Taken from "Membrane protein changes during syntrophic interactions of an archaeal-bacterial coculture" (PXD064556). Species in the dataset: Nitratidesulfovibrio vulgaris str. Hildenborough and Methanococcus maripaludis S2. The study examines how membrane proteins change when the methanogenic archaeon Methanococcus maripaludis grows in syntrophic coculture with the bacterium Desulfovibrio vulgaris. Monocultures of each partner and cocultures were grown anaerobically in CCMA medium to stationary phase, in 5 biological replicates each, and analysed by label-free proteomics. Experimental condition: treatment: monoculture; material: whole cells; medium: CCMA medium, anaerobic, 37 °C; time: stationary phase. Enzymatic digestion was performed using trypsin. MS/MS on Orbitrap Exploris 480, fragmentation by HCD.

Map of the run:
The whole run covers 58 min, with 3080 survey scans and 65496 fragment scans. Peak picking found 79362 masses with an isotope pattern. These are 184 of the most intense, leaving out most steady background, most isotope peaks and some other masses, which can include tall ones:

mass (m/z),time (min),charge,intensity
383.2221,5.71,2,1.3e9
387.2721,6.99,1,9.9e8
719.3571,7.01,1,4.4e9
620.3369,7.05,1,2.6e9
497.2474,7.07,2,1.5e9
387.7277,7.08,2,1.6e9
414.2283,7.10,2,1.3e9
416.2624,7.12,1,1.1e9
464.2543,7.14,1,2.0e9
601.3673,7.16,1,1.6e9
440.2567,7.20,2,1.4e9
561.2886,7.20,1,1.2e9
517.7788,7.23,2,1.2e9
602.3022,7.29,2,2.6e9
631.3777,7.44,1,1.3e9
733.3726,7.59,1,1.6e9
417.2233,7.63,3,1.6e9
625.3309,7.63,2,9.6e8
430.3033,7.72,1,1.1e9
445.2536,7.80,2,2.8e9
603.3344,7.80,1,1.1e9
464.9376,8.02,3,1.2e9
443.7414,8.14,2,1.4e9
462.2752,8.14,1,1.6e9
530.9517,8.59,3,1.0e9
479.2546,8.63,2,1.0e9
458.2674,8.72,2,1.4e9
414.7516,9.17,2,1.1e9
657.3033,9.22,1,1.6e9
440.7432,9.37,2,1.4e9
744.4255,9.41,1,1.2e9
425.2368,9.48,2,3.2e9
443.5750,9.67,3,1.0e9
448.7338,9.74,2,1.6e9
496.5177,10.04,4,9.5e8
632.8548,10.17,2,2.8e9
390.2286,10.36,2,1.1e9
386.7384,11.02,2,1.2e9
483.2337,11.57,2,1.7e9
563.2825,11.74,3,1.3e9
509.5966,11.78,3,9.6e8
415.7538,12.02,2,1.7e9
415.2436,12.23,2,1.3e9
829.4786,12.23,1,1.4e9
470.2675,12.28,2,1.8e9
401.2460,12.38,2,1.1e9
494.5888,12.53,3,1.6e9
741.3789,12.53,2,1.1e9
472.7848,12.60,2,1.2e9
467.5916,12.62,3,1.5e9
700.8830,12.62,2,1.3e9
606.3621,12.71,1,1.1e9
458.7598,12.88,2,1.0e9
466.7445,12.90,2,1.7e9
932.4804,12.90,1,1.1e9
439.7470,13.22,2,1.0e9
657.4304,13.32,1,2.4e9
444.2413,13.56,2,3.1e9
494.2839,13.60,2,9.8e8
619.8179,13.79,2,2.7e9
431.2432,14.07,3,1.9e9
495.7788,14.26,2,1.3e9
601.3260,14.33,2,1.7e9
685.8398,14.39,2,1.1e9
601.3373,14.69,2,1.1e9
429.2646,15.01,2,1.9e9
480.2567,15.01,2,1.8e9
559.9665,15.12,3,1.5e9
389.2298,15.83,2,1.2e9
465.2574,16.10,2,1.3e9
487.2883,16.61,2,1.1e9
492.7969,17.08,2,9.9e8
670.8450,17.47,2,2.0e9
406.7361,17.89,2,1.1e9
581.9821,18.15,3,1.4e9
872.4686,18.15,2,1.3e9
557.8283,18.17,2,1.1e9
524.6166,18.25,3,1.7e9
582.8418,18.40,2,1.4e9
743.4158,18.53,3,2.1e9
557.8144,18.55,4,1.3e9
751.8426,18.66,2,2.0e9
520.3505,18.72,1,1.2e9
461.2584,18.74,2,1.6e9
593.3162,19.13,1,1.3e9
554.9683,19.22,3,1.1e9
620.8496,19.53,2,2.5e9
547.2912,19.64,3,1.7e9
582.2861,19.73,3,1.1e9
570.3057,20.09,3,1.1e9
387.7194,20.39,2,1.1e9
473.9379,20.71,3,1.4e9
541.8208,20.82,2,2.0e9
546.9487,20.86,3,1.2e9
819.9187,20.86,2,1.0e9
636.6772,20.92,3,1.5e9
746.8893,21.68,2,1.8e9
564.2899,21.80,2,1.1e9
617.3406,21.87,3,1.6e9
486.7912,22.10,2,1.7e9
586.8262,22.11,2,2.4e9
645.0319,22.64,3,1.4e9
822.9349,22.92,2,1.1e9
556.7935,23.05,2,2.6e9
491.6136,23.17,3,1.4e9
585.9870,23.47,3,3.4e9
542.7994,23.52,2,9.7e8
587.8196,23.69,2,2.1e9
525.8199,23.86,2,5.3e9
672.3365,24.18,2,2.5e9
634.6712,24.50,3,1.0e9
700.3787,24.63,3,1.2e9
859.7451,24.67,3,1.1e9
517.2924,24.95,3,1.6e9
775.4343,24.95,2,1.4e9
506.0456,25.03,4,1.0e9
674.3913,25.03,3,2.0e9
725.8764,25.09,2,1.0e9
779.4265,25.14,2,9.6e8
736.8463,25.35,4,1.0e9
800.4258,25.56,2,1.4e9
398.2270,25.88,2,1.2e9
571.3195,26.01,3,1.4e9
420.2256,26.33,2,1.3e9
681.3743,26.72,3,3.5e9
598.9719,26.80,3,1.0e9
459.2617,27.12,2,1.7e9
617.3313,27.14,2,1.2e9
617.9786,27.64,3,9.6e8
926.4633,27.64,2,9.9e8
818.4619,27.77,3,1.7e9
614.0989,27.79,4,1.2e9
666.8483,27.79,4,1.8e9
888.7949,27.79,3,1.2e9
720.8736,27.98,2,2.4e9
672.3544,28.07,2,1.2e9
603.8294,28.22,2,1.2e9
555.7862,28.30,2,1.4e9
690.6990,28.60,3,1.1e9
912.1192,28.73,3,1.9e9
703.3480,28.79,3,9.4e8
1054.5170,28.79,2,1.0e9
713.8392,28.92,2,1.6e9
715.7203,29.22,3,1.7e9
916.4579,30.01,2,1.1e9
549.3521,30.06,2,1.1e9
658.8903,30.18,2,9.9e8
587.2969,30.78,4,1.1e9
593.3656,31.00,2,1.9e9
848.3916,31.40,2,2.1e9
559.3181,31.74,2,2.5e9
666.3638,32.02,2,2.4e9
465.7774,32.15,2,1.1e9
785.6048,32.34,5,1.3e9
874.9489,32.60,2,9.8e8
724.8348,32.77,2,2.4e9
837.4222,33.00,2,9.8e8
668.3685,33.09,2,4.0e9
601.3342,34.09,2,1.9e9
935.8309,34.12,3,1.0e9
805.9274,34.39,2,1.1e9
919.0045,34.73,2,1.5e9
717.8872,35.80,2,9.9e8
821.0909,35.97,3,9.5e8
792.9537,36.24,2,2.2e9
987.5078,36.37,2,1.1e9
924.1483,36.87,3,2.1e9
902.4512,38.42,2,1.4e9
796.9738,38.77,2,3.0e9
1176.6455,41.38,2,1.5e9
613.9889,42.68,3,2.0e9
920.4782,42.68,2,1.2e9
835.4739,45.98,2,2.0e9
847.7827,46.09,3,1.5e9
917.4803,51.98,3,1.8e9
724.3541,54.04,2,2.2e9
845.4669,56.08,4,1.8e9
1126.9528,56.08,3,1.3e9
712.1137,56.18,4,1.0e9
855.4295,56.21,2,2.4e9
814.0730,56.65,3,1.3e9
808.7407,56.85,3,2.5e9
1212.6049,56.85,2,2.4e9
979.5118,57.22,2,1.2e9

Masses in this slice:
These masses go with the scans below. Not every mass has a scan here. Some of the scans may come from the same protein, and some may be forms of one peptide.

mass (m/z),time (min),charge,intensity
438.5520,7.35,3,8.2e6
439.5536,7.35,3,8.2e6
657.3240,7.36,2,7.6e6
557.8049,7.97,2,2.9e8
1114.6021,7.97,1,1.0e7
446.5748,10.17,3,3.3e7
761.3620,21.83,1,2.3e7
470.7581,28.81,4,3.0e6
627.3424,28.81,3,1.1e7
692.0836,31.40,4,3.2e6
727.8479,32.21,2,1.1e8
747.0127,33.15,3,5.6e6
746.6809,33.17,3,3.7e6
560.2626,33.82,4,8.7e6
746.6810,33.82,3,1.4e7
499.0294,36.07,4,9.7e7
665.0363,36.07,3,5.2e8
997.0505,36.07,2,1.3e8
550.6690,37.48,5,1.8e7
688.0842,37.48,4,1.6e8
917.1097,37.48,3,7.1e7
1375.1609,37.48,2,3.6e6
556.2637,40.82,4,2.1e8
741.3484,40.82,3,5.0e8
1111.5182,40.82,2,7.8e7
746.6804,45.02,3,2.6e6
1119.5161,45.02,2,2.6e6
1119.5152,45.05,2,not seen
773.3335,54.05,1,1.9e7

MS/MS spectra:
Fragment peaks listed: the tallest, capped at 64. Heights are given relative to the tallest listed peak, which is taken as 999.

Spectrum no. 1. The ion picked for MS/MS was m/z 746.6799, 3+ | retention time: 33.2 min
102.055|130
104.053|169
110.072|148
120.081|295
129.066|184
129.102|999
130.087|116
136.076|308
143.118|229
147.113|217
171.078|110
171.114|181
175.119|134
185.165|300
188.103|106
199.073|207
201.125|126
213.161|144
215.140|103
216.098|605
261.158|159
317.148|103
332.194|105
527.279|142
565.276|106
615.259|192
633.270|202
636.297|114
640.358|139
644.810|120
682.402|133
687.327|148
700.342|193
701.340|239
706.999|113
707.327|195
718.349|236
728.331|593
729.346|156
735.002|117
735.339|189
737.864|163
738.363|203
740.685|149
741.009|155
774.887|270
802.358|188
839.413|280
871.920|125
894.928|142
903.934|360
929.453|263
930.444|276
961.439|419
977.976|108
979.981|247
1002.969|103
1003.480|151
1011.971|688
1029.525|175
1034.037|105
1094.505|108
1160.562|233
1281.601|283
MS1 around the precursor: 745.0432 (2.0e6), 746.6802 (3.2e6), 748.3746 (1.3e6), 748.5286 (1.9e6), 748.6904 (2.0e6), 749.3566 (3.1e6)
Top hit: TNTDEEFLQMVKDAM(+15.99)HAGGK (high, 99%)
Source protein: 2-amino-3,7-dideoxy-D-threo-hept-6-ulosonate synthase (aroA', Q6LZE3)
Peaks accounted for: 147.113 is y1; 261.158 is y3; 332.194 is y4; 687.327 is y7; 802.358 is y8; 930.444 is y9; 1029.525 is y10; 1160.562 is y11; 644.810 is y12^2; 774.887 is y14^2; 839.413 is y15^2; 903.934 is y16^2; 961.439 is y17^2; 1011.971 is y18^2; 216.098 is b2; 317.148 is b3; 129.102 is y1-H2O; 130.087 is y1-NH3; 636.297 is y12-NH3^2; 894.928 is y16-H2O^2; 929.453 is y17-CH4SO^2; 1002.969 is y18-H2O^2; 199.073 is b2-NH3; 188.103 is a2; 740.685 is prec-H2O^3; 741.009 is prec-NH3^3; 129.066 is int AG; 102.055 is Imm-E; 104.053 is Imm-M; 110.072 is Imm-H; 120.081 is Imm-F

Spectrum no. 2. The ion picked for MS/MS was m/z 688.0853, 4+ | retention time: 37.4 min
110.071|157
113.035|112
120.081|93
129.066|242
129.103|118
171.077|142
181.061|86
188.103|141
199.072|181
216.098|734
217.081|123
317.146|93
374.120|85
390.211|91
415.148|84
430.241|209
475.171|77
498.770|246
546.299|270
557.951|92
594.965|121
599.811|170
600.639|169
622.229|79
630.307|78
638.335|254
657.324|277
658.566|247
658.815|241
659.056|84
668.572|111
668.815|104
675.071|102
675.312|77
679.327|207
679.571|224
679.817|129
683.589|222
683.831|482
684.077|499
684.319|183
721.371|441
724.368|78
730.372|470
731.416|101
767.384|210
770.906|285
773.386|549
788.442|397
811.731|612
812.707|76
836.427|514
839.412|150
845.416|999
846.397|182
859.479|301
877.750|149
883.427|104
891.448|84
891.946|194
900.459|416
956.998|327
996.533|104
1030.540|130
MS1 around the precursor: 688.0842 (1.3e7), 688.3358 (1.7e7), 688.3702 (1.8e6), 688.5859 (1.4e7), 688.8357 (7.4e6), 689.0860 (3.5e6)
Relative to scan 1, the neutral mass is about 511.29 Da heavier. Recurring here: that scan's b2 and b3. Shifted by that mass, divided by the ion's charge: that scan's y12^2 to 900.459 (y18^2 here), y14^2 to 1030.540 (y20^2 here).
Top hit: TNTDEEFLQMVKDAMHAGGKGVASGR (high, 99%)
Source protein: 2-amino-3,7-dideoxy-D-threo-hept-6-ulosonate synthase (aroA', Q6LZE3)
Peaks accounted for: 390.211 is y4; 546.299 is y6; 731.416 is y8; 788.442 is y9; 859.479 is y10; 430.241 is y10^2; 996.533 is y11; 498.770 is y11^2; 599.811 is y13^2; 657.324 is y14^2; 721.371 is y15^2; 770.906 is y16^2; 836.427 is y17^2; 557.951 is y17^3; 900.459 is y18^2; 600.639 is y18^3; 956.998 is y19^2; 638.335 is y19^3; 1030.540 is y20^2; 730.372 is y21^3; 773.386 is y22^3; 811.731 is y23^3; 845.416 is y24^3; 883.427 is y25^3; 216.098 is b2; 317.146 is b3; 891.448 is y18-H2O^2; 891.946 is y18-NH3^2; 199.072 is b2-NH3; 415.148 is b4-NH3; 188.103 is a2; 683.589 is prec-H2O^4; 683.831 is prec-NH3^4; 129.066 is int AG; 217.081 is int TD; 374.120 is int DEE; 475.171 is int TDEE; 110.071 is Imm-H; 120.081 is Imm-F; 684.077 is prec-NH3^4 13C

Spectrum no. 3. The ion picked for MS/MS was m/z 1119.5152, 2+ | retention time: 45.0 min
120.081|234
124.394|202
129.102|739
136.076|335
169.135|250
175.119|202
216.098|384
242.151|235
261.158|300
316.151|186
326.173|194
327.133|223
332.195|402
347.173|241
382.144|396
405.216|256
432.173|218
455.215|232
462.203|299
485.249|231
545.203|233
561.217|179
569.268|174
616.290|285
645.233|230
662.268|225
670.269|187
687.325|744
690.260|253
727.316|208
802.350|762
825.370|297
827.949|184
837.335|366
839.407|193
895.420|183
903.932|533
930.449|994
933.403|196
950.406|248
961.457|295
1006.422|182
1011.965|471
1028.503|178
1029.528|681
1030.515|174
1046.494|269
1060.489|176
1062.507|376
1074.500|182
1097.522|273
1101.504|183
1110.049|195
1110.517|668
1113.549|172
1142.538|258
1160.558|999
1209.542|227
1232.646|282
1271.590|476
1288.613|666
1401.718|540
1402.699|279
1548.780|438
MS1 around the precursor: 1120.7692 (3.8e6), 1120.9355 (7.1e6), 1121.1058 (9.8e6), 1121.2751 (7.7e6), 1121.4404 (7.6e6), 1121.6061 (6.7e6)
Same neutral mass as scan 1, at another charge, but 12 min later. Shared peaks include scan 1's y8, y9, y10, y11, y15^2, y16^2, y17^2 and y18^2.
Top hit: TNTDEEFLQMVKDAM(+15.99)HAGGK (fairly high, 95%)
Source protein: 2-amino-3,7-dideoxy-D-threo-hept-6-ulosonate synthase (aroA', Q6LZE3)
Peaks accounted for: 261.158 is y3; 332.195 is y4; 616.290 is y6; 687.325 is y7; 802.350 is y8; 930.449 is y9; 1029.528 is y10; 1160.558 is y11; 1288.613 is y12; 1401.718 is y13; 1548.780 is y14; 839.407 is y15^2; 903.932 is y16^2; 961.457 is y17^2; 1011.965 is y18^2; 216.098 is b2; 432.173 is b4; 561.217 is b5; 690.260 is b6; 837.335 is b7; 950.406 is b8; 129.102 is y1-H2O; 1142.538 is y11-H2O; 1271.590 is y12-NH3; 895.420 is y16-NH3^2; 1060.489 is y19-NH3^2; 662.268 is a6; 1110.517 is prec-H2O^2; 242.151 is int LQ; 462.203 is int KDAM(+15.99); 120.081 is Imm-F

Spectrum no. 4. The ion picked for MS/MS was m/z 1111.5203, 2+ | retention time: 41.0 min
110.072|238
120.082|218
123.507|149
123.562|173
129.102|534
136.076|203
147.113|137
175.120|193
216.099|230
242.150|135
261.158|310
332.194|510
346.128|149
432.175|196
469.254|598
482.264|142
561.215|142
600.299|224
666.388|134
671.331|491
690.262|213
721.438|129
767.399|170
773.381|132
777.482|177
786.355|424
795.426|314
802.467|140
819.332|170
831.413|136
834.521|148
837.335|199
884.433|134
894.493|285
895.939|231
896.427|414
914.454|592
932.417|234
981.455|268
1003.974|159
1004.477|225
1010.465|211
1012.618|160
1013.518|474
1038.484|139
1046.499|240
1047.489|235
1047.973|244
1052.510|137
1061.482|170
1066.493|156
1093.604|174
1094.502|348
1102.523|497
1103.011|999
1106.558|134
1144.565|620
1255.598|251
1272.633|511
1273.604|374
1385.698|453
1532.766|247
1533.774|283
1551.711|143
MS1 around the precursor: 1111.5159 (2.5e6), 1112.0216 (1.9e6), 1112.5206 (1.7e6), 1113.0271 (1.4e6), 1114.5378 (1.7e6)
Compared with scan 3, the neutral mass is about 15.99 Da lighter. Recurring here: scan 3's b2, b4, b5, b6, b7, y3 and y4. Shifted by that mass: that scan's y6 to 600.299, y7 to 671.331, y8 to 786.355, y9 to 914.454, y10 to 1013.518.
Top hit: TNTDEEFLQMVKDAMHAGGK (high, 99%)
Source protein: 2-amino-3,7-dideoxy-D-threo-hept-6-ulosonate synthase (aroA', Q6LZE3)
Peaks accounted for: 147.113 is y1; 261.158 is y3; 332.194 is y4; 469.254 is y5; 600.299 is y6; 671.331 is y7; 786.355 is y8; 914.454 is y9; 1013.518 is y10; 1144.565 is y11; 1272.633 is y12; 1385.698 is y13; 1532.766 is y14; 831.413 is y15^2; 895.939 is y16^2; 1003.974 is y18^2; 216.099 is b2; 432.175 is b4; 561.215 is b5; 690.262 is b6; 837.335 is b7; 1551.711 is b13; 981.455 is b17^2; 129.102 is y1-H2O; 1255.598 is y12-NH3; 932.417 is b8-H2O; 1102.523 is prec-H2O^2; 1103.011 is prec-NH3^2; 242.150 is int LQ; 346.128 is int TDE; 110.072 is Imm-H; 120.082 is Imm-F; 1004.477 is y18^2 13C; 1533.774 is y14 13C

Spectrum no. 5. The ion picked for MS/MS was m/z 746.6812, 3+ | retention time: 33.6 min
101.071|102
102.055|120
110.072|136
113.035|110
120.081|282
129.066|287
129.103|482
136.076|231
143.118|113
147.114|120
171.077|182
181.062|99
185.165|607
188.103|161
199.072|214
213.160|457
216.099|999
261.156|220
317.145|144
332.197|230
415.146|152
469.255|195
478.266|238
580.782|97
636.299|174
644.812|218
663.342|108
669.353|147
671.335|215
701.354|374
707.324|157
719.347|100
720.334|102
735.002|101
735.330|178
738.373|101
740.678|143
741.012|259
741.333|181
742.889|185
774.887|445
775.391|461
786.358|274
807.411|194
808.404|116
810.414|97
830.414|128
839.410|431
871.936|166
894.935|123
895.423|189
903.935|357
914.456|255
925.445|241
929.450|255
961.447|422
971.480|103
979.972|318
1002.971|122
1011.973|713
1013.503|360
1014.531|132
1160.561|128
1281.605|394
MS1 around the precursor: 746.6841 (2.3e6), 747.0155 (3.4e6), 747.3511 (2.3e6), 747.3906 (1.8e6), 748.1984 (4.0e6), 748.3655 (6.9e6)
The same precursor as scan 1 and at about the same time. A modification may sit on another residue here, which would move the fragments between the two sites. Shared peaks include scan 1's y4, y11, y12^2, y14^2, y15^2, y16^2, y17^2 and y18^2.
Top hit: TNTDEEFLQM(+15.99)VKDAMHAGGK (high, 99%)
Source protein: 2-amino-3,7-dideoxy-D-threo-hept-6-ulosonate synthase (aroA', Q6LZE3)
Peaks accounted for: 147.114 is y1; 261.156 is y3; 332.197 is y4; 469.255 is y5; 671.335 is y7; 786.358 is y8; 914.456 is y9; 1160.561 is y11; 580.782 is y11^2; 644.812 is y12^2; 701.354 is y13^2; 774.887 is y14^2; 839.410 is y15^2; 903.935 is y16^2; 961.447 is y17^2; 1011.973 is y18^2; 216.099 is b2; 317.145 is b3; 129.103 is y1-H2O; 636.299 is y12-NH3^2; 669.353 is y13-CH4SO^2; 742.889 is y14-CH4SO^2; 807.411 is y15-CH4SO^2; 830.414 is y15-H2O^2; 871.936 is y16-CH4SO^2; 894.935 is y16-H2O^2; 895.423 is y16-NH3^2; 929.450 is y17-CH4SO^2; 979.972 is y18-CH4SO^2; 1002.971 is y18-H2O^2; 199.072 is b2-NH3; 415.146 is b4-NH3; 188.103 is a2; 740.678 is prec-H2O^3; 741.012 is prec-NH3^3; 129.066 is int AG; 101.071 is Imm-Q; 102.055 is Imm-E; 110.072 is Imm-H; 120.081 is Imm-F; 775.391 is y14^2 13C

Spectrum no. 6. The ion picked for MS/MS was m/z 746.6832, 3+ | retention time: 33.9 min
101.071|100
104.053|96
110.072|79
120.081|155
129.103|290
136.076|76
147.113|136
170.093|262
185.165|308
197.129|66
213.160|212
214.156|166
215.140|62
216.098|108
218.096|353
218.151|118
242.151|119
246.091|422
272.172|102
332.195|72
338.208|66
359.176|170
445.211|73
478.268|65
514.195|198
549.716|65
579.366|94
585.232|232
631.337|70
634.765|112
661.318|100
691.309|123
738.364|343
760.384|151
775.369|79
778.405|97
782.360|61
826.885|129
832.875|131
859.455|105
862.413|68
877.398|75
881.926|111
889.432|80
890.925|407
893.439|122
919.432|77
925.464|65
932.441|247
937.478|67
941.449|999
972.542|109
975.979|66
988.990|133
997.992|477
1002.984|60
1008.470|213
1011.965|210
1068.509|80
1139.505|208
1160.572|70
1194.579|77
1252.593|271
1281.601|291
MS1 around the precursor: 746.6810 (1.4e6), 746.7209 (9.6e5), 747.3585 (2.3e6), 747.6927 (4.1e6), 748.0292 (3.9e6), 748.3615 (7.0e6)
Top hit: TNTDEEFLQM(+15.99)VKDAMHAGGK (low, 40%); TNTDEEFLQMVKDAM(+15.99)HAGGK (very low, 20%)
These differ only in where the modification sits.
Source protein: 2-amino-3,7-dideoxy-D-threo-hept-6-ulosonate synthase (aroA', Q6LZE3), if the peptide is right
Peaks accounted for (best match): 147.113 is y1; 332.195 is y4; 1011.965 is y18^2; 216.098 is b2; 129.103 is y1-H2O; 101.071 is Imm-Q; 104.053 is Imm-M; 110.072 is Imm-H; 120.081 is Imm-F

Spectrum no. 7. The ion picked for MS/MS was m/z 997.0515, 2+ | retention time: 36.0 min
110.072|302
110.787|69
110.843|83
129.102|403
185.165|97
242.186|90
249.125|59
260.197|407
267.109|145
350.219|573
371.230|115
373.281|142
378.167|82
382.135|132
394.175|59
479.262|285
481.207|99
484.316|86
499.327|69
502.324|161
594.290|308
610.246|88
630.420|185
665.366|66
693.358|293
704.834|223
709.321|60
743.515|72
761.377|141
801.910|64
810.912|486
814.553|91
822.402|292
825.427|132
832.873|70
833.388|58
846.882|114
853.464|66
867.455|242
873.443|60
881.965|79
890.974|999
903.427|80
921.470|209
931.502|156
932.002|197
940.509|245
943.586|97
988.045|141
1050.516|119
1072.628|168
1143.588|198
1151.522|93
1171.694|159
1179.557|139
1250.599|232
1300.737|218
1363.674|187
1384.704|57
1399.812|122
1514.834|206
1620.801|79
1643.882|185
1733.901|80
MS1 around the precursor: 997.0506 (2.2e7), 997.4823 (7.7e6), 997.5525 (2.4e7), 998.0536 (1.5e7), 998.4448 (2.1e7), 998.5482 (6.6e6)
Top hit: IVHEDVEVEEALKEIKI (high, 99%)
Source protein: 2-amino-3,7-dideoxy-D-threo-hept-6-ulosonate synthase (aroA', Q6LZE3)
Peaks accounted for: 260.197 is y2; 373.281 is y3; 502.324 is y4; 630.420 is y5; 943.586 is y8; 1072.628 is y9; 1171.694 is y10; 1300.737 is y11; 1399.812 is y12; 1514.834 is y13; 1643.882 is y14; 890.974 is y15^2; 940.509 is y16^2; 350.219 is b3; 479.262 is b4; 594.290 is b5; 693.358 is b6; 822.402 is b7; 921.470 is b8; 1050.516 is b9; 1179.557 is b10; 1250.599 is b11; 1363.674 is b12; 1620.801 is b14; 810.912 is b14^2; 1733.901 is b15; 867.455 is b15^2; 931.502 is b16^2; 242.186 is y2-H2O; 484.316 is y4-H2O; 881.965 is y15-H2O^2; 932.002 is y16-NH3^2; 801.910 is b14-H2O^2; 185.165 is a2; 665.366 is a6; 988.045 is prec-H2O^2; 267.109 is int HE; 371.230 is int LKE; 382.135 is int HED; 481.207 is int VHED; 499.327 is int KEIK; 110.072 is Imm-H

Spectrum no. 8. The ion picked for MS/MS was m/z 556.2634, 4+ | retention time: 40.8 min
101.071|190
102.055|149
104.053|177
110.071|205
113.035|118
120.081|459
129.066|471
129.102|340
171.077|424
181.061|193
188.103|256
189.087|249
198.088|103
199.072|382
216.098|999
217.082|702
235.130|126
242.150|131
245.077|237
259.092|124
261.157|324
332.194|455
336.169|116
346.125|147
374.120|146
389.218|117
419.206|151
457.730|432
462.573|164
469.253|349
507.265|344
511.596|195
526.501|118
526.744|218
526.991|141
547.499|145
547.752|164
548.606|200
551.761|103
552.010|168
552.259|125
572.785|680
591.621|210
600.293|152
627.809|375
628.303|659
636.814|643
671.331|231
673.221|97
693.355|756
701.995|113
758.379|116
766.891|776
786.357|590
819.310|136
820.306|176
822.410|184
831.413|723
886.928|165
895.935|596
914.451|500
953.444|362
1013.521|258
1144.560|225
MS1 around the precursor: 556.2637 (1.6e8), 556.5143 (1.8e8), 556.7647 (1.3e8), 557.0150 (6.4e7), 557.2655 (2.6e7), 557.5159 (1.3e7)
Same neutral mass as scan 4, at another charge and at about the same time. Recurring here: scan 4's y6, y7, y8, y9, y10, y11, y15^2 and y16^2.
Top hit: TNTDEEFLQMVKDAMHAGGK (high, 99%)
Source protein: 2-amino-3,7-dideoxy-D-threo-hept-6-ulosonate synthase (aroA', Q6LZE3)
Peaks accounted for: 261.157 is y3; 332.194 is y4; 469.253 is y5; 235.130 is y5^2; 600.293 is y6; 671.331 is y7; 336.169 is y7^2; 786.357 is y8; 914.451 is y9; 457.730 is y9^2; 1013.521 is y10; 507.265 is y10^2; 1144.560 is y11; 572.785 is y11^2; 636.814 is y12^2; 693.355 is y13^2; 462.573 is y13^3; 766.891 is y14^2; 511.596 is y14^3; 831.413 is y15^2; 895.935 is y16^2; 953.444 is y17^2; 216.098 is b2; 129.102 is y1-H2O; 627.809 is y12-H2O^2; 628.303 is y12-NH3^2; 758.379 is y14-NH3^2; 822.410 is y15-H2O^2; 886.928 is y16-H2O^2; 198.088 is b2-H2O; 199.072 is b2-NH3; 819.310 is b7-H2O; 820.306 is b7-NH3; 188.103 is a2; 551.761 is prec-H2O^4; 552.010 is prec-NH3^4; 129.066 is int AG; 189.087 is int TD-CO; 217.082 is int TD; 242.150 is int LQ; 245.077 is int DE; 259.092 is int EE; 346.125 is int TDE; 374.120 is int DEE; 389.218 is int FLQ; 101.071 is Imm-Q; 102.055 is Imm-E; 104.053 is Imm-M; 110.071 is Imm-H; 120.081 is Imm-F; 552.259 is prec-NH3^4 13C

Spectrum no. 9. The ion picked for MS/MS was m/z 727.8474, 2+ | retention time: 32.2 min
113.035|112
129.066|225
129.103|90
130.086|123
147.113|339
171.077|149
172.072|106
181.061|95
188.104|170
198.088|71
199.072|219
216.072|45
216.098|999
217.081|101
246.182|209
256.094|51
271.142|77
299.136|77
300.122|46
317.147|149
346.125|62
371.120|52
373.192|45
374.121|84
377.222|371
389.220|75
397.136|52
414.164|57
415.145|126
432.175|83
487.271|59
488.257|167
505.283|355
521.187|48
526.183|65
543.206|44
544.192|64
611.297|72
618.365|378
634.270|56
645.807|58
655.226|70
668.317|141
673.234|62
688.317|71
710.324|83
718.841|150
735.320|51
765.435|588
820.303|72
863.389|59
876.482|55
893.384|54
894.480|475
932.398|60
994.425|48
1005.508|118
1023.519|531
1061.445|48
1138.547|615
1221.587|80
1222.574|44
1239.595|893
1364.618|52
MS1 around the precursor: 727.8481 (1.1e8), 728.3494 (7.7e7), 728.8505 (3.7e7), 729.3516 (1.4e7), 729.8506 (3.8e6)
Relative to scan 8, this peptide measures about 767.34 Da lighter. Shared peaks include that scan's b2. Moved by the same mass: that scan's y10 to 246.182 (y2 here), y11 to 377.222 (y3 here).
Top hit: TNTDEEFLQMVK (high, 99%)
Source protein: 2-amino-3,7-dideoxy-D-threo-hept-6-ulosonate synthase (aroA', Q6LZE3)
Peaks accounted for: 147.113 is y1; 246.182 is y2; 377.222 is y3; 505.283 is y4; 618.365 is y5; 765.435 is y6; 894.480 is y7; 1023.519 is y8; 1138.547 is y9; 1239.595 is y10; 216.098 is b2; 317.147 is b3; 432.175 is b4; 129.103 is y1-H2O; 130.086 is y1-NH3; 487.271 is y4-H2O; 488.257 is y4-NH3; 1005.508 is y8-H2O; 1221.587 is y10-H2O; 1222.574 is y10-NH3; 611.297 is y10-H2O^2; 668.317 is y11-H2O^2; 198.088 is b2-H2O; 199.072 is b2-NH3; 299.136 is b3-H2O; 300.122 is b3-NH3; 414.164 is b4-H2O; 415.145 is b4-NH3; 543.206 is b5-H2O; 544.192 is b5-NH3; 673.234 is b6-NH3; 820.303 is b7-NH3; 932.398 is b8-H2O; 1061.445 is b9-NH3; 188.104 is a2; 718.841 is prec-H2O^2; 217.081 is int TD; 346.125 is int TDE; 373.192 is int LQM; 374.121 is int DEE; 389.220 is int FLQ; 521.187 is int DEEF

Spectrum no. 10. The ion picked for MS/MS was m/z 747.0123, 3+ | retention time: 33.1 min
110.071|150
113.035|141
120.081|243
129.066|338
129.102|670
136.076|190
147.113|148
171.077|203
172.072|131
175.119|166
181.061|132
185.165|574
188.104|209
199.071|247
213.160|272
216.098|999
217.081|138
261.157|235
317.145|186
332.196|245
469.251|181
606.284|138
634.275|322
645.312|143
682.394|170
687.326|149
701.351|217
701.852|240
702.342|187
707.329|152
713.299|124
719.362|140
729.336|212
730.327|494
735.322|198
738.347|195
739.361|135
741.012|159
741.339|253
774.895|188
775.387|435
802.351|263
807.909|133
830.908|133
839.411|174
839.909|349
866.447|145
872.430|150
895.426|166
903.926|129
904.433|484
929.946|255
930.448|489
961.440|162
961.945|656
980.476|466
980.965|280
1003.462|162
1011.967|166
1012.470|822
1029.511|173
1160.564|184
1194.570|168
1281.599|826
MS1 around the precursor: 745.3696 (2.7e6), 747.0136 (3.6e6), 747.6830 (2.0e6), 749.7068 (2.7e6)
Against scan 5, the neutral mass is about 0.99 Da heavier. The peaks in common include scan 5's b2, b3, y1, y3, y4, y5 and y11. Moved by the same mass, divided by the ion's charge: that scan's y12^2 to 645.312, y13^2 to 701.852, y14^2 to 775.387, y15^2 to 839.909, y16^2 to 904.433.
Top hit: TNTDEEFLQ(+0.98)MVKDAM(+15.99)HAGGK (fairly high, 90%); TNTDEEFLQMVKDAM(+15.99)HAGGK selected as M+1 (very low, 5%)
A deamidated peptide is hard to tell from a heavier isotope of the unmodified one.
Source protein: 2-amino-3,7-dideoxy-D-threo-hept-6-ulosonate synthase (aroA', Q6LZE3)
Peaks accounted for (best match): 147.113 is y1; 261.157 is y3; 332.196 is y4; 469.251 is y5; 687.326 is y7; 802.351 is y8; 930.448 is y9; 1029.511 is y10; 1160.564 is y11; 645.312 is y12^2; 701.852 is y13^2; 775.387 is y14^2; 839.909 is y15^2; 904.433 is y16^2; 961.945 is y17^2; 1012.470 is y18^2; 216.098 is b2; 317.145 is b3; 129.102 is y1-H2O; 807.909 is y15-CH4SO^2; 830.908 is y15-H2O^2; 872.430 is y16-CH4SO^2; 895.426 is y16-H2O^2; 929.946 is y17-CH4SO^2; 1003.462 is y18-H2O^2; 199.071 is b2-NH3; 188.104 is a2; 741.012 is prec-H2O^3; 741.339 is prec-NH3^3; 129.066 is int AG; 217.081 is int TD; 110.071 is Imm-H; 120.081 is Imm-F

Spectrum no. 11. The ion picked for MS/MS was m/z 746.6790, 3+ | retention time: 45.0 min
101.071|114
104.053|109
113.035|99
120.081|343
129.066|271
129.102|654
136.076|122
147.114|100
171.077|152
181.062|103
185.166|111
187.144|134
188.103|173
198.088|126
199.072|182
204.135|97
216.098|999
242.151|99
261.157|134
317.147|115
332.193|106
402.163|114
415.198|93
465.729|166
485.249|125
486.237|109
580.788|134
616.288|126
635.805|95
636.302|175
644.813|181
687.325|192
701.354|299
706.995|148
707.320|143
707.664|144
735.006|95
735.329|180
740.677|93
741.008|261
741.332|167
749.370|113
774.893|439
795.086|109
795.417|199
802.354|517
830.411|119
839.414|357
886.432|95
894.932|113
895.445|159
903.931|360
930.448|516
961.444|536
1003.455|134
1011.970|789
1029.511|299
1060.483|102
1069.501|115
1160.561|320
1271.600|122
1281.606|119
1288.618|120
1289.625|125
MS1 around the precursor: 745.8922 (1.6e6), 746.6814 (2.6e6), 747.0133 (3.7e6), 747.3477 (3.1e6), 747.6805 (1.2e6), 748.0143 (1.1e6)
Same neutral mass as scan 3, in a different charge state and at about the same time. The peaks in common include that scan's y9, y10, y11, y12, y15^2, y16^2, y17^2 and y18^2.
Top hit: TNTDEEFLQMVKDAM(+15.99)HAGGK (fairly high, 95%)
Source protein: 2-amino-3,7-dideoxy-D-threo-hept-6-ulosonate synthase (aroA', Q6LZE3)
Peaks accounted for: 147.114 is y1; 204.135 is y2; 261.157 is y3; 332.193 is y4; 616.288 is y6; 687.325 is y7; 802.354 is y8; 930.448 is y9; 465.729 is y9^2; 1029.511 is y10; 1160.561 is y11; 580.788 is y11^2; 1288.618 is y12; 644.813 is y12^2; 701.354 is y13^2; 774.893 is y14^2; 839.414 is y15^2; 903.931 is y16^2; 961.444 is y17^2; 1011.970 is y18^2; 216.098 is b2; 317.147 is b3; 129.102 is y1-H2O; 1271.600 is y12-NH3; 635.805 is y12-H2O^2; 636.302 is y12-NH3^2; 830.411 is y15-H2O^2; 894.932 is y16-H2O^2; 1003.455 is y18-NH3^2; 1060.483 is y19-NH3^2; 198.088 is b2-H2O; 199.072 is b2-NH3; 188.103 is a2; 740.677 is prec-H2O^3; 741.008 is prec-NH3^3; 129.066 is int AG; 242.151 is int LQ; 101.071 is Imm-Q; 104.053 is Imm-M; 120.081 is Imm-F; 1289.625 is y12 13C

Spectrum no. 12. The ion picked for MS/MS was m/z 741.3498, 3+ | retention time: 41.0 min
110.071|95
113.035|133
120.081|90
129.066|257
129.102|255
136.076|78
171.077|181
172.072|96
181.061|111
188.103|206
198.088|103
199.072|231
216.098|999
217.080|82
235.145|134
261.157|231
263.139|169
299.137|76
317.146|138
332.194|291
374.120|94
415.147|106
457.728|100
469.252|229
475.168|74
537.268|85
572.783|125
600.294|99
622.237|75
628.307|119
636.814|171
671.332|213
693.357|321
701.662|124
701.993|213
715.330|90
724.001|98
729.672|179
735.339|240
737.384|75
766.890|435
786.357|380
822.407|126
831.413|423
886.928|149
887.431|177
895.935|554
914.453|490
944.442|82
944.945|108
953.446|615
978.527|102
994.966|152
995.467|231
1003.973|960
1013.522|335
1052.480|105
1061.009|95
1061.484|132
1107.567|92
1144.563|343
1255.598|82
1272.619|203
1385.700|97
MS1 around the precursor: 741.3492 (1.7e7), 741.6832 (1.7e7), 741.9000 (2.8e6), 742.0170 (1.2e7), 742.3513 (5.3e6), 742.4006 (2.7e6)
Same neutral mass as scan 4, in a different charge state and at about the same time. Shared peaks include scan 4's y9, y10, y11, y12, y13, y15^2, y16^2 and y18^2.
Top hit: TNTDEEFLQMVKDAMHAGGK (high, 99%)
Source protein: 2-amino-3,7-dideoxy-D-threo-hept-6-ulosonate synthase (aroA', Q6LZE3)
Peaks accounted for: 261.157 is y3; 332.194 is y4; 469.252 is y5; 600.294 is y6; 671.332 is y7; 786.357 is y8; 914.453 is y9; 457.728 is y9^2; 1013.522 is y10; 1144.563 is y11; 572.783 is y11^2; 1272.619 is y12; 636.814 is y12^2; 1385.700 is y13; 693.357 is y13^2; 766.890 is y14^2; 831.413 is y15^2; 895.935 is y16^2; 953.446 is y17^2; 1003.973 is y18^2; 216.098 is b2; 317.146 is b3; 129.102 is y1-H2O; 1255.598 is y12-NH3; 628.307 is y12-NH3^2; 822.407 is y15-H2O^2; 886.928 is y16-H2O^2; 944.442 is y17-H2O^2; 994.966 is y18-H2O^2; 1052.480 is y19-NH3^2; 198.088 is b2-H2O; 199.072 is b2-NH3; 299.137 is b3-H2O; 415.147 is b4-NH3; 188.103 is a2; 735.339 is prec-H2O^3; 129.066 is int AG; 374.120 is int DEE; 475.168 is int TDEE; 110.071 is Imm-H; 120.081 is Imm-F; 887.431 is y16-H2O^2 13C; 944.945 is y17-H2O^2 13C; 995.467 is y18-H2O^2 13C
Probable co-eluting peptide: YVIEGALSIKDQF, charge 2, m/z 741.90; its peaks: 263.139 is b2; 537.268 is y4; 737.384 is y6; 978.527 is y9; 1107.567 is y10

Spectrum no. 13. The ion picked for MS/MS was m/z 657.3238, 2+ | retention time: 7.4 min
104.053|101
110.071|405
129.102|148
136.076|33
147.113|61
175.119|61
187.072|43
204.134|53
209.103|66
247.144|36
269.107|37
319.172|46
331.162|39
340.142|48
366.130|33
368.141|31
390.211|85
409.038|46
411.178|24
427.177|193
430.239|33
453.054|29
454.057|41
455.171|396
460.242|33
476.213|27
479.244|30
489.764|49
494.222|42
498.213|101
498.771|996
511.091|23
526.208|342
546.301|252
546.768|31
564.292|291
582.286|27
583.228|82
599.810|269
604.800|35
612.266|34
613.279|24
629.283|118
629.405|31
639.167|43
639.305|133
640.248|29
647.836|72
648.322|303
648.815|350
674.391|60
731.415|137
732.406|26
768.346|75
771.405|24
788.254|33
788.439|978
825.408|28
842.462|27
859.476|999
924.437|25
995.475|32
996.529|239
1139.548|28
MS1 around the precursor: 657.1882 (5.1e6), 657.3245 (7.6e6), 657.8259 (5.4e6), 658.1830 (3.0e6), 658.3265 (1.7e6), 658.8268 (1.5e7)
Against scan 2, this peptide measures about 1435.68 Da lighter. Recurring here: scan 2's y6, y8, y9, y10, y10^2, y11, y11^2 and y13^2.
Top hit: DAMHAGGKGVASGR (high, 99%)
Source protein: 2-amino-3,7-dideoxy-D-threo-hept-6-ulosonate synthase (aroA', Q6LZE3)
Peaks accounted for: 175.119 is y1; 319.172 is y3; 390.211 is y4; 546.301 is y6; 674.391 is y7; 731.415 is y8; 788.439 is y9; 859.476 is y10; 430.239 is y10^2; 996.529 is y11; 498.771 is y11^2; 564.292 is y12^2; 599.810 is y13^2; 187.072 is b2; 455.171 is b4; 526.208 is b5; 583.228 is b6; 640.248 is b7; 768.346 is b8; 924.437 is b10; 995.475 is b11; 771.405 is y9-NH3; 489.764 is y11-H2O^2; 427.177 is a4; 498.213 is a5; 648.322 is prec-H2O^2; 648.815 is prec-NH3^2; 209.103 is int HA; 269.107 is int MH; 340.142 is int AMH; 104.053 is Imm-M; 110.071 is Imm-H

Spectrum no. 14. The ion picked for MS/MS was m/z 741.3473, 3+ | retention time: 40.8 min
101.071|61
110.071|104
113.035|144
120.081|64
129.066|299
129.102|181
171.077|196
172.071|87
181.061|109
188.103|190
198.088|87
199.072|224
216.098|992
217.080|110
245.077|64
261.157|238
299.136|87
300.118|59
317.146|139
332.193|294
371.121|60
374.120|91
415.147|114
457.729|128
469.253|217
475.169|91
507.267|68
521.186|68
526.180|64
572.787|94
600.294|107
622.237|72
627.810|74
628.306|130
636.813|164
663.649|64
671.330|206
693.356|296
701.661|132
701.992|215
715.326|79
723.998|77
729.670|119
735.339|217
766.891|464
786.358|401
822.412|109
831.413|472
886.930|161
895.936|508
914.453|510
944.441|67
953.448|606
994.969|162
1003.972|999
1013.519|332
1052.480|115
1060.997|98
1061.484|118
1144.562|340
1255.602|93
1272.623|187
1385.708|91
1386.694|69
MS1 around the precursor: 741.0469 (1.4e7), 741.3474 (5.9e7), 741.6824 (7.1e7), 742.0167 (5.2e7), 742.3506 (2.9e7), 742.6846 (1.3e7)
The same neutral mass as scan 8, at another charge and at about the same time. Shared peaks include that scan's y11, y11^2, y12^2, y13^2, y14^2, y15^2, y16^2 and y17^2.
Top hit: TNTDEEFLQMVKDAMHAGGK (high, 99%)
Source protein: 2-amino-3,7-dideoxy-D-threo-hept-6-ulosonate synthase (aroA', Q6LZE3)
Peaks accounted for: 261.157 is y3; 332.193 is y4; 469.253 is y5; 600.294 is y6; 671.330 is y7; 786.358 is y8; 914.453 is y9; 457.729 is y9^2; 1013.519 is y10; 507.267 is y10^2; 1144.562 is y11; 572.787 is y11^2; 1272.623 is y12; 636.813 is y12^2; 1385.708 is y13; 693.356 is y13^2; 766.891 is y14^2; 831.413 is y15^2; 895.936 is y16^2; 953.448 is y17^2; 1003.972 is y18^2; 1060.997 is y19^2; 216.098 is b2; 317.146 is b3; 129.102 is y1-H2O; 1255.602 is y12-NH3; 627.810 is y12-H2O^2; 628.306 is y12-NH3^2; 822.412 is y15-H2O^2; 886.930 is y16-H2O^2; 944.441 is y17-H2O^2; 994.969 is y18-H2O^2; 1052.480 is y19-NH3^2; 198.088 is b2-H2O; 199.072 is b2-NH3; 299.136 is b3-H2O; 300.118 is b3-NH3; 415.147 is b4-NH3; 188.103 is a2; 735.339 is prec-H2O^3; 129.066 is int AG; 245.077 is int DE; 374.120 is int DEE; 475.169 is int TDEE; 521.186 is int DEEF; 101.071 is Imm-Q; 110.071 is Imm-H; 120.081 is Imm-F

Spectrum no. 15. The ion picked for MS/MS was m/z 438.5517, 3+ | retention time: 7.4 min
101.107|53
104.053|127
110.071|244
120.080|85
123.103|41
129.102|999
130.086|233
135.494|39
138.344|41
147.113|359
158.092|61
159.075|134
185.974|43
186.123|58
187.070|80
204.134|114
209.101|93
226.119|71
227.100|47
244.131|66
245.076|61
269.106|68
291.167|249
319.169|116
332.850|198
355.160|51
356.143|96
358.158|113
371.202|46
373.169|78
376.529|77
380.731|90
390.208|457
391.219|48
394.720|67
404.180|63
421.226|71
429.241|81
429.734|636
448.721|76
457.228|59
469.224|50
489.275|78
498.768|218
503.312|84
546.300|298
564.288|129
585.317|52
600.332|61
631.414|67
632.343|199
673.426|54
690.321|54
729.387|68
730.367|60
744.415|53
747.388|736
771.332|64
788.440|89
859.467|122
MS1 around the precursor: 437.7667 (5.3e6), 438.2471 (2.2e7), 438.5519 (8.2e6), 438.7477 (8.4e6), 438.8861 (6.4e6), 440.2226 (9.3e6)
The same neutral mass as scan 13, at another charge and at about the same time. Recurring here: that scan's b2, y3, y4, y6, y9, y10, y11^2 and y12^2.
Top hit: DAMHAGGKGVASGR (high, 99%)
Source protein: 2-amino-3,7-dideoxy-D-threo-hept-6-ulosonate synthase (aroA', Q6LZE3)
Peaks accounted for: 319.169 is y3; 390.208 is y4; 489.275 is y5; 546.300 is y6; 788.440 is y9; 394.720 is y9^2; 859.467 is y10; 498.768 is y11^2; 332.850 is y11^3; 564.288 is y12^2; 376.529 is y12^3; 187.070 is b2; 158.092 is y1-NH3; 404.180 is b9-H2O^2; 159.075 is a2; 101.107 is Imm-K; 104.053 is Imm-M; 110.071 is Imm-H
Probable co-eluting peptide: KDEIVSGK, charge 2, m/z 438.25; its peaks: 147.113 is y1; 204.134 is y2; 291.167 is y3; 373.169 is b3; 585.317 is b5; 747.388 is y7

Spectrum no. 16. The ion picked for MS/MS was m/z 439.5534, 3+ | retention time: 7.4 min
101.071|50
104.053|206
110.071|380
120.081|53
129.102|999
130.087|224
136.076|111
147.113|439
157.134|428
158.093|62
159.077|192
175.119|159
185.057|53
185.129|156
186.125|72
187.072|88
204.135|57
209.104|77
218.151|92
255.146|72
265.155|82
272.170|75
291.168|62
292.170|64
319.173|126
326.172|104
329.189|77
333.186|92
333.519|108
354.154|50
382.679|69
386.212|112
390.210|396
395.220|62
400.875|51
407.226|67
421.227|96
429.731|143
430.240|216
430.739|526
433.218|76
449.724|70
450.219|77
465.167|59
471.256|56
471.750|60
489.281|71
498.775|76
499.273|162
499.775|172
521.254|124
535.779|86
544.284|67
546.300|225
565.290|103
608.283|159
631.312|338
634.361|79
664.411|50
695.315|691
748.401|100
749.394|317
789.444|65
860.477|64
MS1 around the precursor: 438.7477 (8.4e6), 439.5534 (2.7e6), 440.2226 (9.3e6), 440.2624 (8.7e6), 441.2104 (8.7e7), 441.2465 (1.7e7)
Top hit: DAMHAGGKGVASGR selected as M+3 (high, 99%)
Source protein: 2-amino-3,7-dideoxy-D-threo-hept-6-ulosonate synthase (aroA', Q6LZE3)
Peaks accounted for: 175.119 is y1; 319.173 is y3; 390.210 is y4; 489.281 is y5; 546.300 is y6; 430.240 is y10^2; 498.775 is y11^2; 187.072 is b2; 158.093 is y1-NH3; 329.189 is y7-NH3^2; 386.212 is y9-NH3^2; 159.077 is a2; 104.053 is Imm-M; 110.071 is Imm-H; 430.739 is y10^2 13C; 499.273 is y11^2 13C; 499.775 is y11^2 13C2

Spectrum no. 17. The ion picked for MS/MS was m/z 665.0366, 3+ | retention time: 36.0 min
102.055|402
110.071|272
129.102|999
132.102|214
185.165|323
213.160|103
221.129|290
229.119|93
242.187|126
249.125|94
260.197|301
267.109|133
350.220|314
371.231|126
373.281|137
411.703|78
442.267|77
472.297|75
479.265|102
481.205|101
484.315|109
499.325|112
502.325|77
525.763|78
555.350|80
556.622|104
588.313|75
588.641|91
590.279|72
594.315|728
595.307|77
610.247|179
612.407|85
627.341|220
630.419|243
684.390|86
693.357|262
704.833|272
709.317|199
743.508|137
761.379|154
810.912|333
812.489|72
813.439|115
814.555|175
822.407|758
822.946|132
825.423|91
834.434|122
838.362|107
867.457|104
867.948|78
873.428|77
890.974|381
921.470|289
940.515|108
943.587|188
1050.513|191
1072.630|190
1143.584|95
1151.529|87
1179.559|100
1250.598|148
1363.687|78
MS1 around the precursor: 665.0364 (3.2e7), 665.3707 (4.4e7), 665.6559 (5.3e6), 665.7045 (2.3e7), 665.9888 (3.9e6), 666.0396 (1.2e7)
Same neutral mass as scan 7, in a different charge state and at about the same time. Recurring here: that scan's y2, y3, y4, y5, y8, y9, y15^2 and y16^2.
Top hit: IVHEDVEVEEALKEIKI (high, 99%)
Source protein: 2-amino-3,7-dideoxy-D-threo-hept-6-ulosonate synthase (aroA', Q6LZE3)
Peaks accounted for: 132.102 is y1; 260.197 is y2; 373.281 is y3; 502.325 is y4; 630.419 is y5; 743.508 is y6; 814.555 is y7; 943.587 is y8; 472.297 is y8^2; 1072.630 is y9; 890.974 is y15^2; 594.315 is y15^3; 940.515 is y16^2; 627.341 is y16^3; 213.160 is b2; 350.220 is b3; 479.265 is b4; 693.357 is b6; 822.407 is b7; 411.703 is b7^2; 921.470 is b8; 1050.513 is b9; 525.763 is b9^2; 1179.559 is b10; 590.279 is b10^2; 1250.598 is b11; 1363.687 is b12; 810.912 is b14^2; 867.457 is b15^2; 242.187 is y2-H2O; 484.315 is y4-H2O; 612.407 is y5-H2O; 813.439 is y14-H2O^2; 185.165 is a2; 229.119 is int VE; 267.109 is int HE; 371.231 is int LKE; 442.267 is int EALK; 481.205 is int VHED; 499.325 is int KEIK; 102.055 is Imm-E; 110.071 is Imm-H

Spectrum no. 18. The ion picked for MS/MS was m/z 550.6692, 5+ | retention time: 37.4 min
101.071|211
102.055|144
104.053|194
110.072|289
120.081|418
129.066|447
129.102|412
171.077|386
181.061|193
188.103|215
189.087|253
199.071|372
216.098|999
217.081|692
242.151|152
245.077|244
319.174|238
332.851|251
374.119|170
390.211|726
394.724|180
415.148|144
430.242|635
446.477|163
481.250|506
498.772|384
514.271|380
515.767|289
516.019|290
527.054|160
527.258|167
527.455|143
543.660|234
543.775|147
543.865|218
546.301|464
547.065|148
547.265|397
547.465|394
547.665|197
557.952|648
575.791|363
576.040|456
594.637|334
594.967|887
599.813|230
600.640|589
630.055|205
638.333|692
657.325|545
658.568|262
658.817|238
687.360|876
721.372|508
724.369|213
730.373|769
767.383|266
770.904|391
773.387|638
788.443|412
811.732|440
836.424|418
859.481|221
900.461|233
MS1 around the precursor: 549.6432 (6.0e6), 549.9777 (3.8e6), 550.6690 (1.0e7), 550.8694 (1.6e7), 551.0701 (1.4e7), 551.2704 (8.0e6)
The same neutral mass as scan 2, in a different charge state and at about the same time. The peaks in common include scan 2's y17^2, y17^3, y18^2, y18^3, y19^3, y21^3, y22^3 and y23^3.
Top hit: TNTDEEFLQMVKDAMHAGGKGVASGR (high, 99%)
Source protein: 2-amino-3,7-dideoxy-D-threo-hept-6-ulosonate synthase (aroA', Q6LZE3)
Peaks accounted for: 319.174 is y3; 390.211 is y4; 546.301 is y6; 788.443 is y9; 394.724 is y9^2; 859.481 is y10; 430.242 is y10^2; 498.772 is y11^2; 332.851 is y11^3; 599.813 is y13^2; 657.325 is y14^2; 721.372 is y15^2; 481.250 is y15^3; 770.904 is y16^2; 514.271 is y16^3; 836.424 is y17^2; 557.952 is y17^3; 900.461 is y18^2; 600.640 is y18^3; 638.333 is y19^3; 687.360 is y20^3; 730.373 is y21^3; 773.387 is y22^3; 811.732 is y23^3; 216.098 is b2; 199.071 is b2-NH3; 415.148 is b4-NH3; 188.103 is a2; 547.065 is prec-H2O^5; 547.265 is prec-NH3^5; 129.066 is int AG; 189.087 is int TD-CO; 217.081 is int TD; 242.151 is int LQ; 245.077 is int DE; 374.119 is int DEE; 101.071 is Imm-Q; 102.055 is Imm-E; 104.053 is Imm-M; 110.072 is Imm-H; 120.081 is Imm-F; 547.465 is prec-NH3^5 13C; 547.665 is prec-NH3^5 13C2

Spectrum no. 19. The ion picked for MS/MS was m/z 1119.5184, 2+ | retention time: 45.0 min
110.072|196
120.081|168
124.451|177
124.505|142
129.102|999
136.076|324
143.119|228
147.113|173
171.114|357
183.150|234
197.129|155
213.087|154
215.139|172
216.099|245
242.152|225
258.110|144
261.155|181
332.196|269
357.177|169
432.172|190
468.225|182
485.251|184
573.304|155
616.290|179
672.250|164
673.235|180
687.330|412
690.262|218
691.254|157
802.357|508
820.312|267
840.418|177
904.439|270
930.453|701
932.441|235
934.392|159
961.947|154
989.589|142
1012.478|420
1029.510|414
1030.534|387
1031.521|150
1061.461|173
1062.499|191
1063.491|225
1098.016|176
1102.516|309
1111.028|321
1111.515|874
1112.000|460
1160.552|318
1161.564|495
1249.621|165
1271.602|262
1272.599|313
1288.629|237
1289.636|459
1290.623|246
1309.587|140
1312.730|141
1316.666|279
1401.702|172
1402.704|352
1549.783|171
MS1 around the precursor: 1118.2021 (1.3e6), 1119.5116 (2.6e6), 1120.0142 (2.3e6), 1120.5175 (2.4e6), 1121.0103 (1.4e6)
Same neutral mass as scan 5, at another charge, but 11 min later. A modification may sit on another residue here, which would move the fragments between the two sites. Shared peaks include scan 5's b2, y1, y3, y4 and y11.
Top hit: TNTDEEFLQMVKDAM(+15.99)HAGGK (fairly high, 95%)
Source protein: 2-amino-3,7-dideoxy-D-threo-hept-6-ulosonate synthase (aroA', Q6LZE3)
Peaks accounted for: 147.113 is y1; 261.155 is y3; 332.196 is y4; 616.290 is y6; 687.330 is y7; 802.357 is y8; 930.453 is y9; 1029.510 is y10; 1160.552 is y11; 1288.629 is y12; 1401.702 is y13; 216.099 is b2; 432.172 is b4; 690.262 is b6; 129.102 is y1-H2O; 1012.478 is y10-NH3; 1271.602 is y12-NH3; 672.250 is b6-H2O; 673.235 is b6-NH3; 820.312 is b7-NH3; 1061.461 is b9-NH3; 110.072 is Imm-H; 120.081 is Imm-F; 1272.599 is y12-NH3 13C

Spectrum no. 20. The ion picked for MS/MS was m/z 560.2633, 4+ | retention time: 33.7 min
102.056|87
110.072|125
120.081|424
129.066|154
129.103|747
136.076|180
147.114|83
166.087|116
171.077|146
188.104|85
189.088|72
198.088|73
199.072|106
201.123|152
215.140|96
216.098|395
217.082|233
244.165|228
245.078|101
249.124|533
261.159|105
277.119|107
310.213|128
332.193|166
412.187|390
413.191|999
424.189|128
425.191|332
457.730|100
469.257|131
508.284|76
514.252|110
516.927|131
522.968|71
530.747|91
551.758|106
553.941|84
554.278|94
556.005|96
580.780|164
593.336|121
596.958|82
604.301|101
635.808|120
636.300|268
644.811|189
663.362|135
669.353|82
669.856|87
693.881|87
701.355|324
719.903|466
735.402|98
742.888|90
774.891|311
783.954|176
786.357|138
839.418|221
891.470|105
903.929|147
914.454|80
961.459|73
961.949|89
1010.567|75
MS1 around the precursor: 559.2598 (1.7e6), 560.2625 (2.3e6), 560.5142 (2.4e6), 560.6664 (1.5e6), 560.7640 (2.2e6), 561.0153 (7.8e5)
Same neutral mass as scan 19, at another charge, but 11 min earlier. A modification may sit on another residue here, which would move the fragments between the two sites. Recurring here: scan 19's b2, y1, y3 and y4.
Top hit: TNTDEEFLQM(+15.99)VKDAMHAGGK (high, 99%)
Source protein: 2-amino-3,7-dideoxy-D-threo-hept-6-ulosonate synthase (aroA', Q6LZE3)
Peaks accounted for: 147.114 is y1; 261.159 is y3; 332.193 is y4; 469.257 is y5; 786.357 is y8; 914.454 is y9; 457.730 is y9^2; 580.780 is y11^2; 644.811 is y12^2; 701.355 is y13^2; 774.891 is y14^2; 516.927 is y14^3; 839.418 is y15^2; 903.929 is y16^2; 961.459 is y17^2; 216.098 is b2; 129.103 is y1-H2O; 635.808 is y12-H2O^2; 636.300 is y12-NH3^2; 669.353 is y13-CH4SO^2; 742.888 is y14-CH4SO^2; 198.088 is b2-H2O; 199.072 is b2-NH3; 188.104 is a2; 556.005 is prec-NH3^4; 102.056 is Imm-E; 110.072 is Imm-H; 120.081 is Imm-F; 669.856 is y13-CH4SO^2 13C

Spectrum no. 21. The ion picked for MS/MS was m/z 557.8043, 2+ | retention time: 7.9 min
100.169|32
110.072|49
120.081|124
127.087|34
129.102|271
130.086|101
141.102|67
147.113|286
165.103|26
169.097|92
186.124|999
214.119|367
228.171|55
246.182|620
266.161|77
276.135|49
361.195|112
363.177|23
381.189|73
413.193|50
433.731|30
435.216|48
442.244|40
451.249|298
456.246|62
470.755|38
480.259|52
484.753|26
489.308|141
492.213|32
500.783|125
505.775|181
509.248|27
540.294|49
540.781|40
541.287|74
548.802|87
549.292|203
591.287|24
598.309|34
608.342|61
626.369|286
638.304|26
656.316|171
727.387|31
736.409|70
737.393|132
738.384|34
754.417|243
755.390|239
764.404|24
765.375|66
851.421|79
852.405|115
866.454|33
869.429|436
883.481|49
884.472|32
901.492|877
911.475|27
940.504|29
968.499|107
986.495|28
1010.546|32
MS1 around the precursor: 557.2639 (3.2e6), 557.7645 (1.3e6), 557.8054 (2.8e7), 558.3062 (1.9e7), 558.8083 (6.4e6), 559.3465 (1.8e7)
Top hit: NVFQHKDVK (high, 99%)
Source protein: 2-amino-3,7-dideoxy-D-threo-hept-6-ulosonate synthase (aroA', Q6LZE3)
Peaks accounted for: 147.113 is y1; 246.182 is y2; 489.308 is y4; 626.369 is y5; 754.417 is y6; 901.492 is y7; 451.249 is y7^2; 500.783 is y8^2; 214.119 is b2; 869.429 is b7; 435.216 is b7^2; 968.499 is b8; 484.753 is b8^2; 129.102 is y1-H2O; 130.086 is y1-NH3; 228.171 is y2-H2O; 736.409 is y6-H2O; 737.393 is y6-NH3; 883.481 is y7-H2O; 884.472 is y7-NH3; 442.244 is y7-H2O^2; 851.421 is b7-H2O; 852.405 is b7-NH3; 186.124 is a2; 940.504 is a8; 548.802 is prec-H2O^2; 549.292 is prec-NH3^2; 266.161 is int HK; 276.135 is int FQ; 381.189 is int HKD; 413.193 is int FQH; 480.259 is int HKDV; 509.248 is int QHKD; 541.287 is int FQHK; 110.072 is Imm-H; 120.081 is Imm-F

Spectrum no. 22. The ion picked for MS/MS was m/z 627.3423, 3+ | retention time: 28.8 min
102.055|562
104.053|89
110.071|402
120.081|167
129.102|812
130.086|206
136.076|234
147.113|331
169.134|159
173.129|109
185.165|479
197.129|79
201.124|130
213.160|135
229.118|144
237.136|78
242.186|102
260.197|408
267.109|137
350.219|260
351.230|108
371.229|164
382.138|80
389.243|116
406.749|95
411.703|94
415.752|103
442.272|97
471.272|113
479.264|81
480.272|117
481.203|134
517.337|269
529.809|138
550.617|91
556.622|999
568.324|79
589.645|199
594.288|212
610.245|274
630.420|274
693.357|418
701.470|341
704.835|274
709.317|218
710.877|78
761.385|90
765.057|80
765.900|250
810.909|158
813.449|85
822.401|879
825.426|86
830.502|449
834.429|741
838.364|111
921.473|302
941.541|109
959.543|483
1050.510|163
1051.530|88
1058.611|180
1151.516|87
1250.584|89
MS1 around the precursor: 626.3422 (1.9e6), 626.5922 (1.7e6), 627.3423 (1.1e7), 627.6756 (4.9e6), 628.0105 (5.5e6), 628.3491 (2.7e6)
Against scan 17, this peptide measures about 113.08 Da lighter. Recurring here: that scan's b4, b6, b7, b7^2, b8, b9, b11 and b14^2. Shifted by that mass: that scan's y2 to 147.113 (y1 here), y3 to 260.197 (y2 here), y4 to 389.243 (y3 here), y5 to 517.337 (y4 here), y6 to 630.420 (y5 here).
Top hit: IVHEDVEVEEALKEIK (high, 99%)
Source protein: 2-amino-3,7-dideoxy-D-threo-hept-6-ulosonate synthase (aroA', Q6LZE3)
Peaks accounted for: 147.113 is y1; 260.197 is y2; 389.243 is y3; 517.337 is y4; 630.420 is y5; 351.230 is y6^2; 830.502 is y7; 415.752 is y7^2; 959.543 is y8; 480.272 is y8^2; 1058.611 is y9; 529.809 is y9^2; 765.900 is y13^2; 834.429 is y14^2; 556.622 is y14^3; 589.645 is y15^3; 213.160 is b2; 350.219 is b3; 479.264 is b4; 594.288 is b5; 693.357 is b6; 822.401 is b7; 411.703 is b7^2; 921.473 is b8; 1050.510 is b9; 1250.584 is b11; 810.909 is b14^2; 129.102 is y1-H2O; 130.086 is y1-NH3; 242.186 is y2-H2O; 371.229 is y3-H2O; 406.749 is y7-H2O^2; 941.541 is y8-H2O; 471.272 is y8-H2O^2; 825.426 is y14-H2O^2; 185.165 is a2; 201.124 is int VE-CO; 229.118 is int VE; 237.136 is int VH; 267.109 is int HE; 382.138 is int HED; 481.203 is int VHED; 102.055 is Imm-E; 110.071 is Imm-H

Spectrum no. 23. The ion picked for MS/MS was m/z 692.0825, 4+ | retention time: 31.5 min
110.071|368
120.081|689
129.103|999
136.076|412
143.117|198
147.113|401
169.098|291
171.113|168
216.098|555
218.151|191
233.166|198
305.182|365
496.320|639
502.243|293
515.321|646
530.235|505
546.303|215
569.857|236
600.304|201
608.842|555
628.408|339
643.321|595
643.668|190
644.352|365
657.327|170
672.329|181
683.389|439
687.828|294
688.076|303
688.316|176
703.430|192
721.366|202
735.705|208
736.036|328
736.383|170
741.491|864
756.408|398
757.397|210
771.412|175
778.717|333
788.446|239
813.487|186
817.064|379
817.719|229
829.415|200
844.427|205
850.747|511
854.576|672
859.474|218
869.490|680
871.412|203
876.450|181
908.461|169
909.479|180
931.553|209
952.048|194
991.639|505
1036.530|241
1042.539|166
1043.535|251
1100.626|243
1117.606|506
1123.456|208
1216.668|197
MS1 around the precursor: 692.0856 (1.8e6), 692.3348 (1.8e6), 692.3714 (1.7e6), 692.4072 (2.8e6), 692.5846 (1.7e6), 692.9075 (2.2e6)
Against scan 2, the neutral mass is about 15.99 Da heavier. Recurring here: scan 2's b2, y6, y9, y10, y14^2 and y15^2. Moved by the same mass, divided by the ion's charge: scan 2's y17^2 to 844.427, y18^2 to 908.461, y19^3 to 643.668, y21^3 to 735.705, y22^3 to 778.717.
Top hit: TNTDEEFLQM(+15.99)VKDAMHAGGKGVASGR (fairly high, 85%)
Source protein: 2-amino-3,7-dideoxy-D-threo-hept-6-ulosonate synthase (aroA', Q6LZE3)
Peaks accounted for: 546.303 is y6; 788.446 is y9; 859.474 is y10; 657.327 is y14^2; 721.366 is y15^2; 844.427 is y17^2; 908.461 is y18^2; 643.668 is y19^3; 735.705 is y21^3; 778.717 is y22^3; 817.064 is y23^3; 850.747 is y24^3; 216.098 is b2; 771.412 is y9-NH3; 687.828 is prec-NH3^4; 110.071 is Imm-H; 120.081 is Imm-F; 688.076 is prec-NH3^4 13C; 736.036 is y21^3 13C

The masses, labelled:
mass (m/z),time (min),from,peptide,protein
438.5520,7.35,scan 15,DAMHAGGKGVASGR,aroA'
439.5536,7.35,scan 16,DAMHAGGKGVASGR selected as M+3,aroA'
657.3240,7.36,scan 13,DAMHAGGKGVASGR,aroA'
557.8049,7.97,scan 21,NVFQHKDVK,aroA'
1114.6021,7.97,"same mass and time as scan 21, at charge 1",NVFQHKDVK,aroA'
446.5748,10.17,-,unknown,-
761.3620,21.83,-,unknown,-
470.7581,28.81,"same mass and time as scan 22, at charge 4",IVHEDVEVEEALKEIK,aroA'
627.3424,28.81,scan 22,IVHEDVEVEEALKEIK,aroA'
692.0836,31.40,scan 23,TNTDEEFLQM(+15.99)VKDAMHAGGKGVASGR,aroA'
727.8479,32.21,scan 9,TNTDEEFLQMVK,aroA'
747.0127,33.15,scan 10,TNTDEEFLQ(+0.98)MVKDAM(+15.99)HAGGK,aroA'
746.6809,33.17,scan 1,TNTDEEFLQMVKDAM(+15.99)HAGGK,aroA'
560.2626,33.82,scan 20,TNTDEEFLQM(+15.99)VKDAMHAGGK,aroA'
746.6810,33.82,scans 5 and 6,TNTDEEFLQM(+15.99)VKDAMHAGGK,aroA'
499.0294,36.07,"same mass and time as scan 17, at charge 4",IVHEDVEVEEALKEIKI,aroA'
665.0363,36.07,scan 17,IVHEDVEVEEALKEIKI,aroA'
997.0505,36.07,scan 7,IVHEDVEVEEALKEIKI,aroA'
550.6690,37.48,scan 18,TNTDEEFLQMVKDAMHAGGKGVASGR,aroA'
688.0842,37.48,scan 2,TNTDEEFLQMVKDAMHAGGKGVASGR,aroA'
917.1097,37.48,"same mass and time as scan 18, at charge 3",TNTDEEFLQMVKDAMHAGGKGVASGR,aroA'
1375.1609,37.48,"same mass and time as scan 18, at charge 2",TNTDEEFLQMVKDAMHAGGKGVASGR,aroA'
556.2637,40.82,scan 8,TNTDEEFLQMVKDAMHAGGK,aroA'
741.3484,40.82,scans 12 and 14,TNTDEEFLQMVKDAMHAGGK,aroA'
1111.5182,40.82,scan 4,TNTDEEFLQMVKDAMHAGGK,aroA'
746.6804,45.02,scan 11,TNTDEEFLQMVKDAM(+15.99)HAGGK,aroA'
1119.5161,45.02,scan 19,TNTDEEFLQMVKDAM(+15.99)HAGGK,aroA'
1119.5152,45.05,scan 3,TNTDEEFLQMVKDAM(+15.99)HAGGK,aroA'
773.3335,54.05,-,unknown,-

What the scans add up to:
- Scans 1, 2, 3, 4, 5, 7, 8, 9, 10, 11, 12, 13, 14, 15, 16, 17, 18, 19, 20, 21, 22 and 23: 7 peptides of 2-amino-3,7-dideoxy-D-threo-hept-6-ulosonate synthase (aroA', Q6LZE3). These scans cover residues 213-247 and 256-272 of its 272 residues. Scan 6 may belong here too.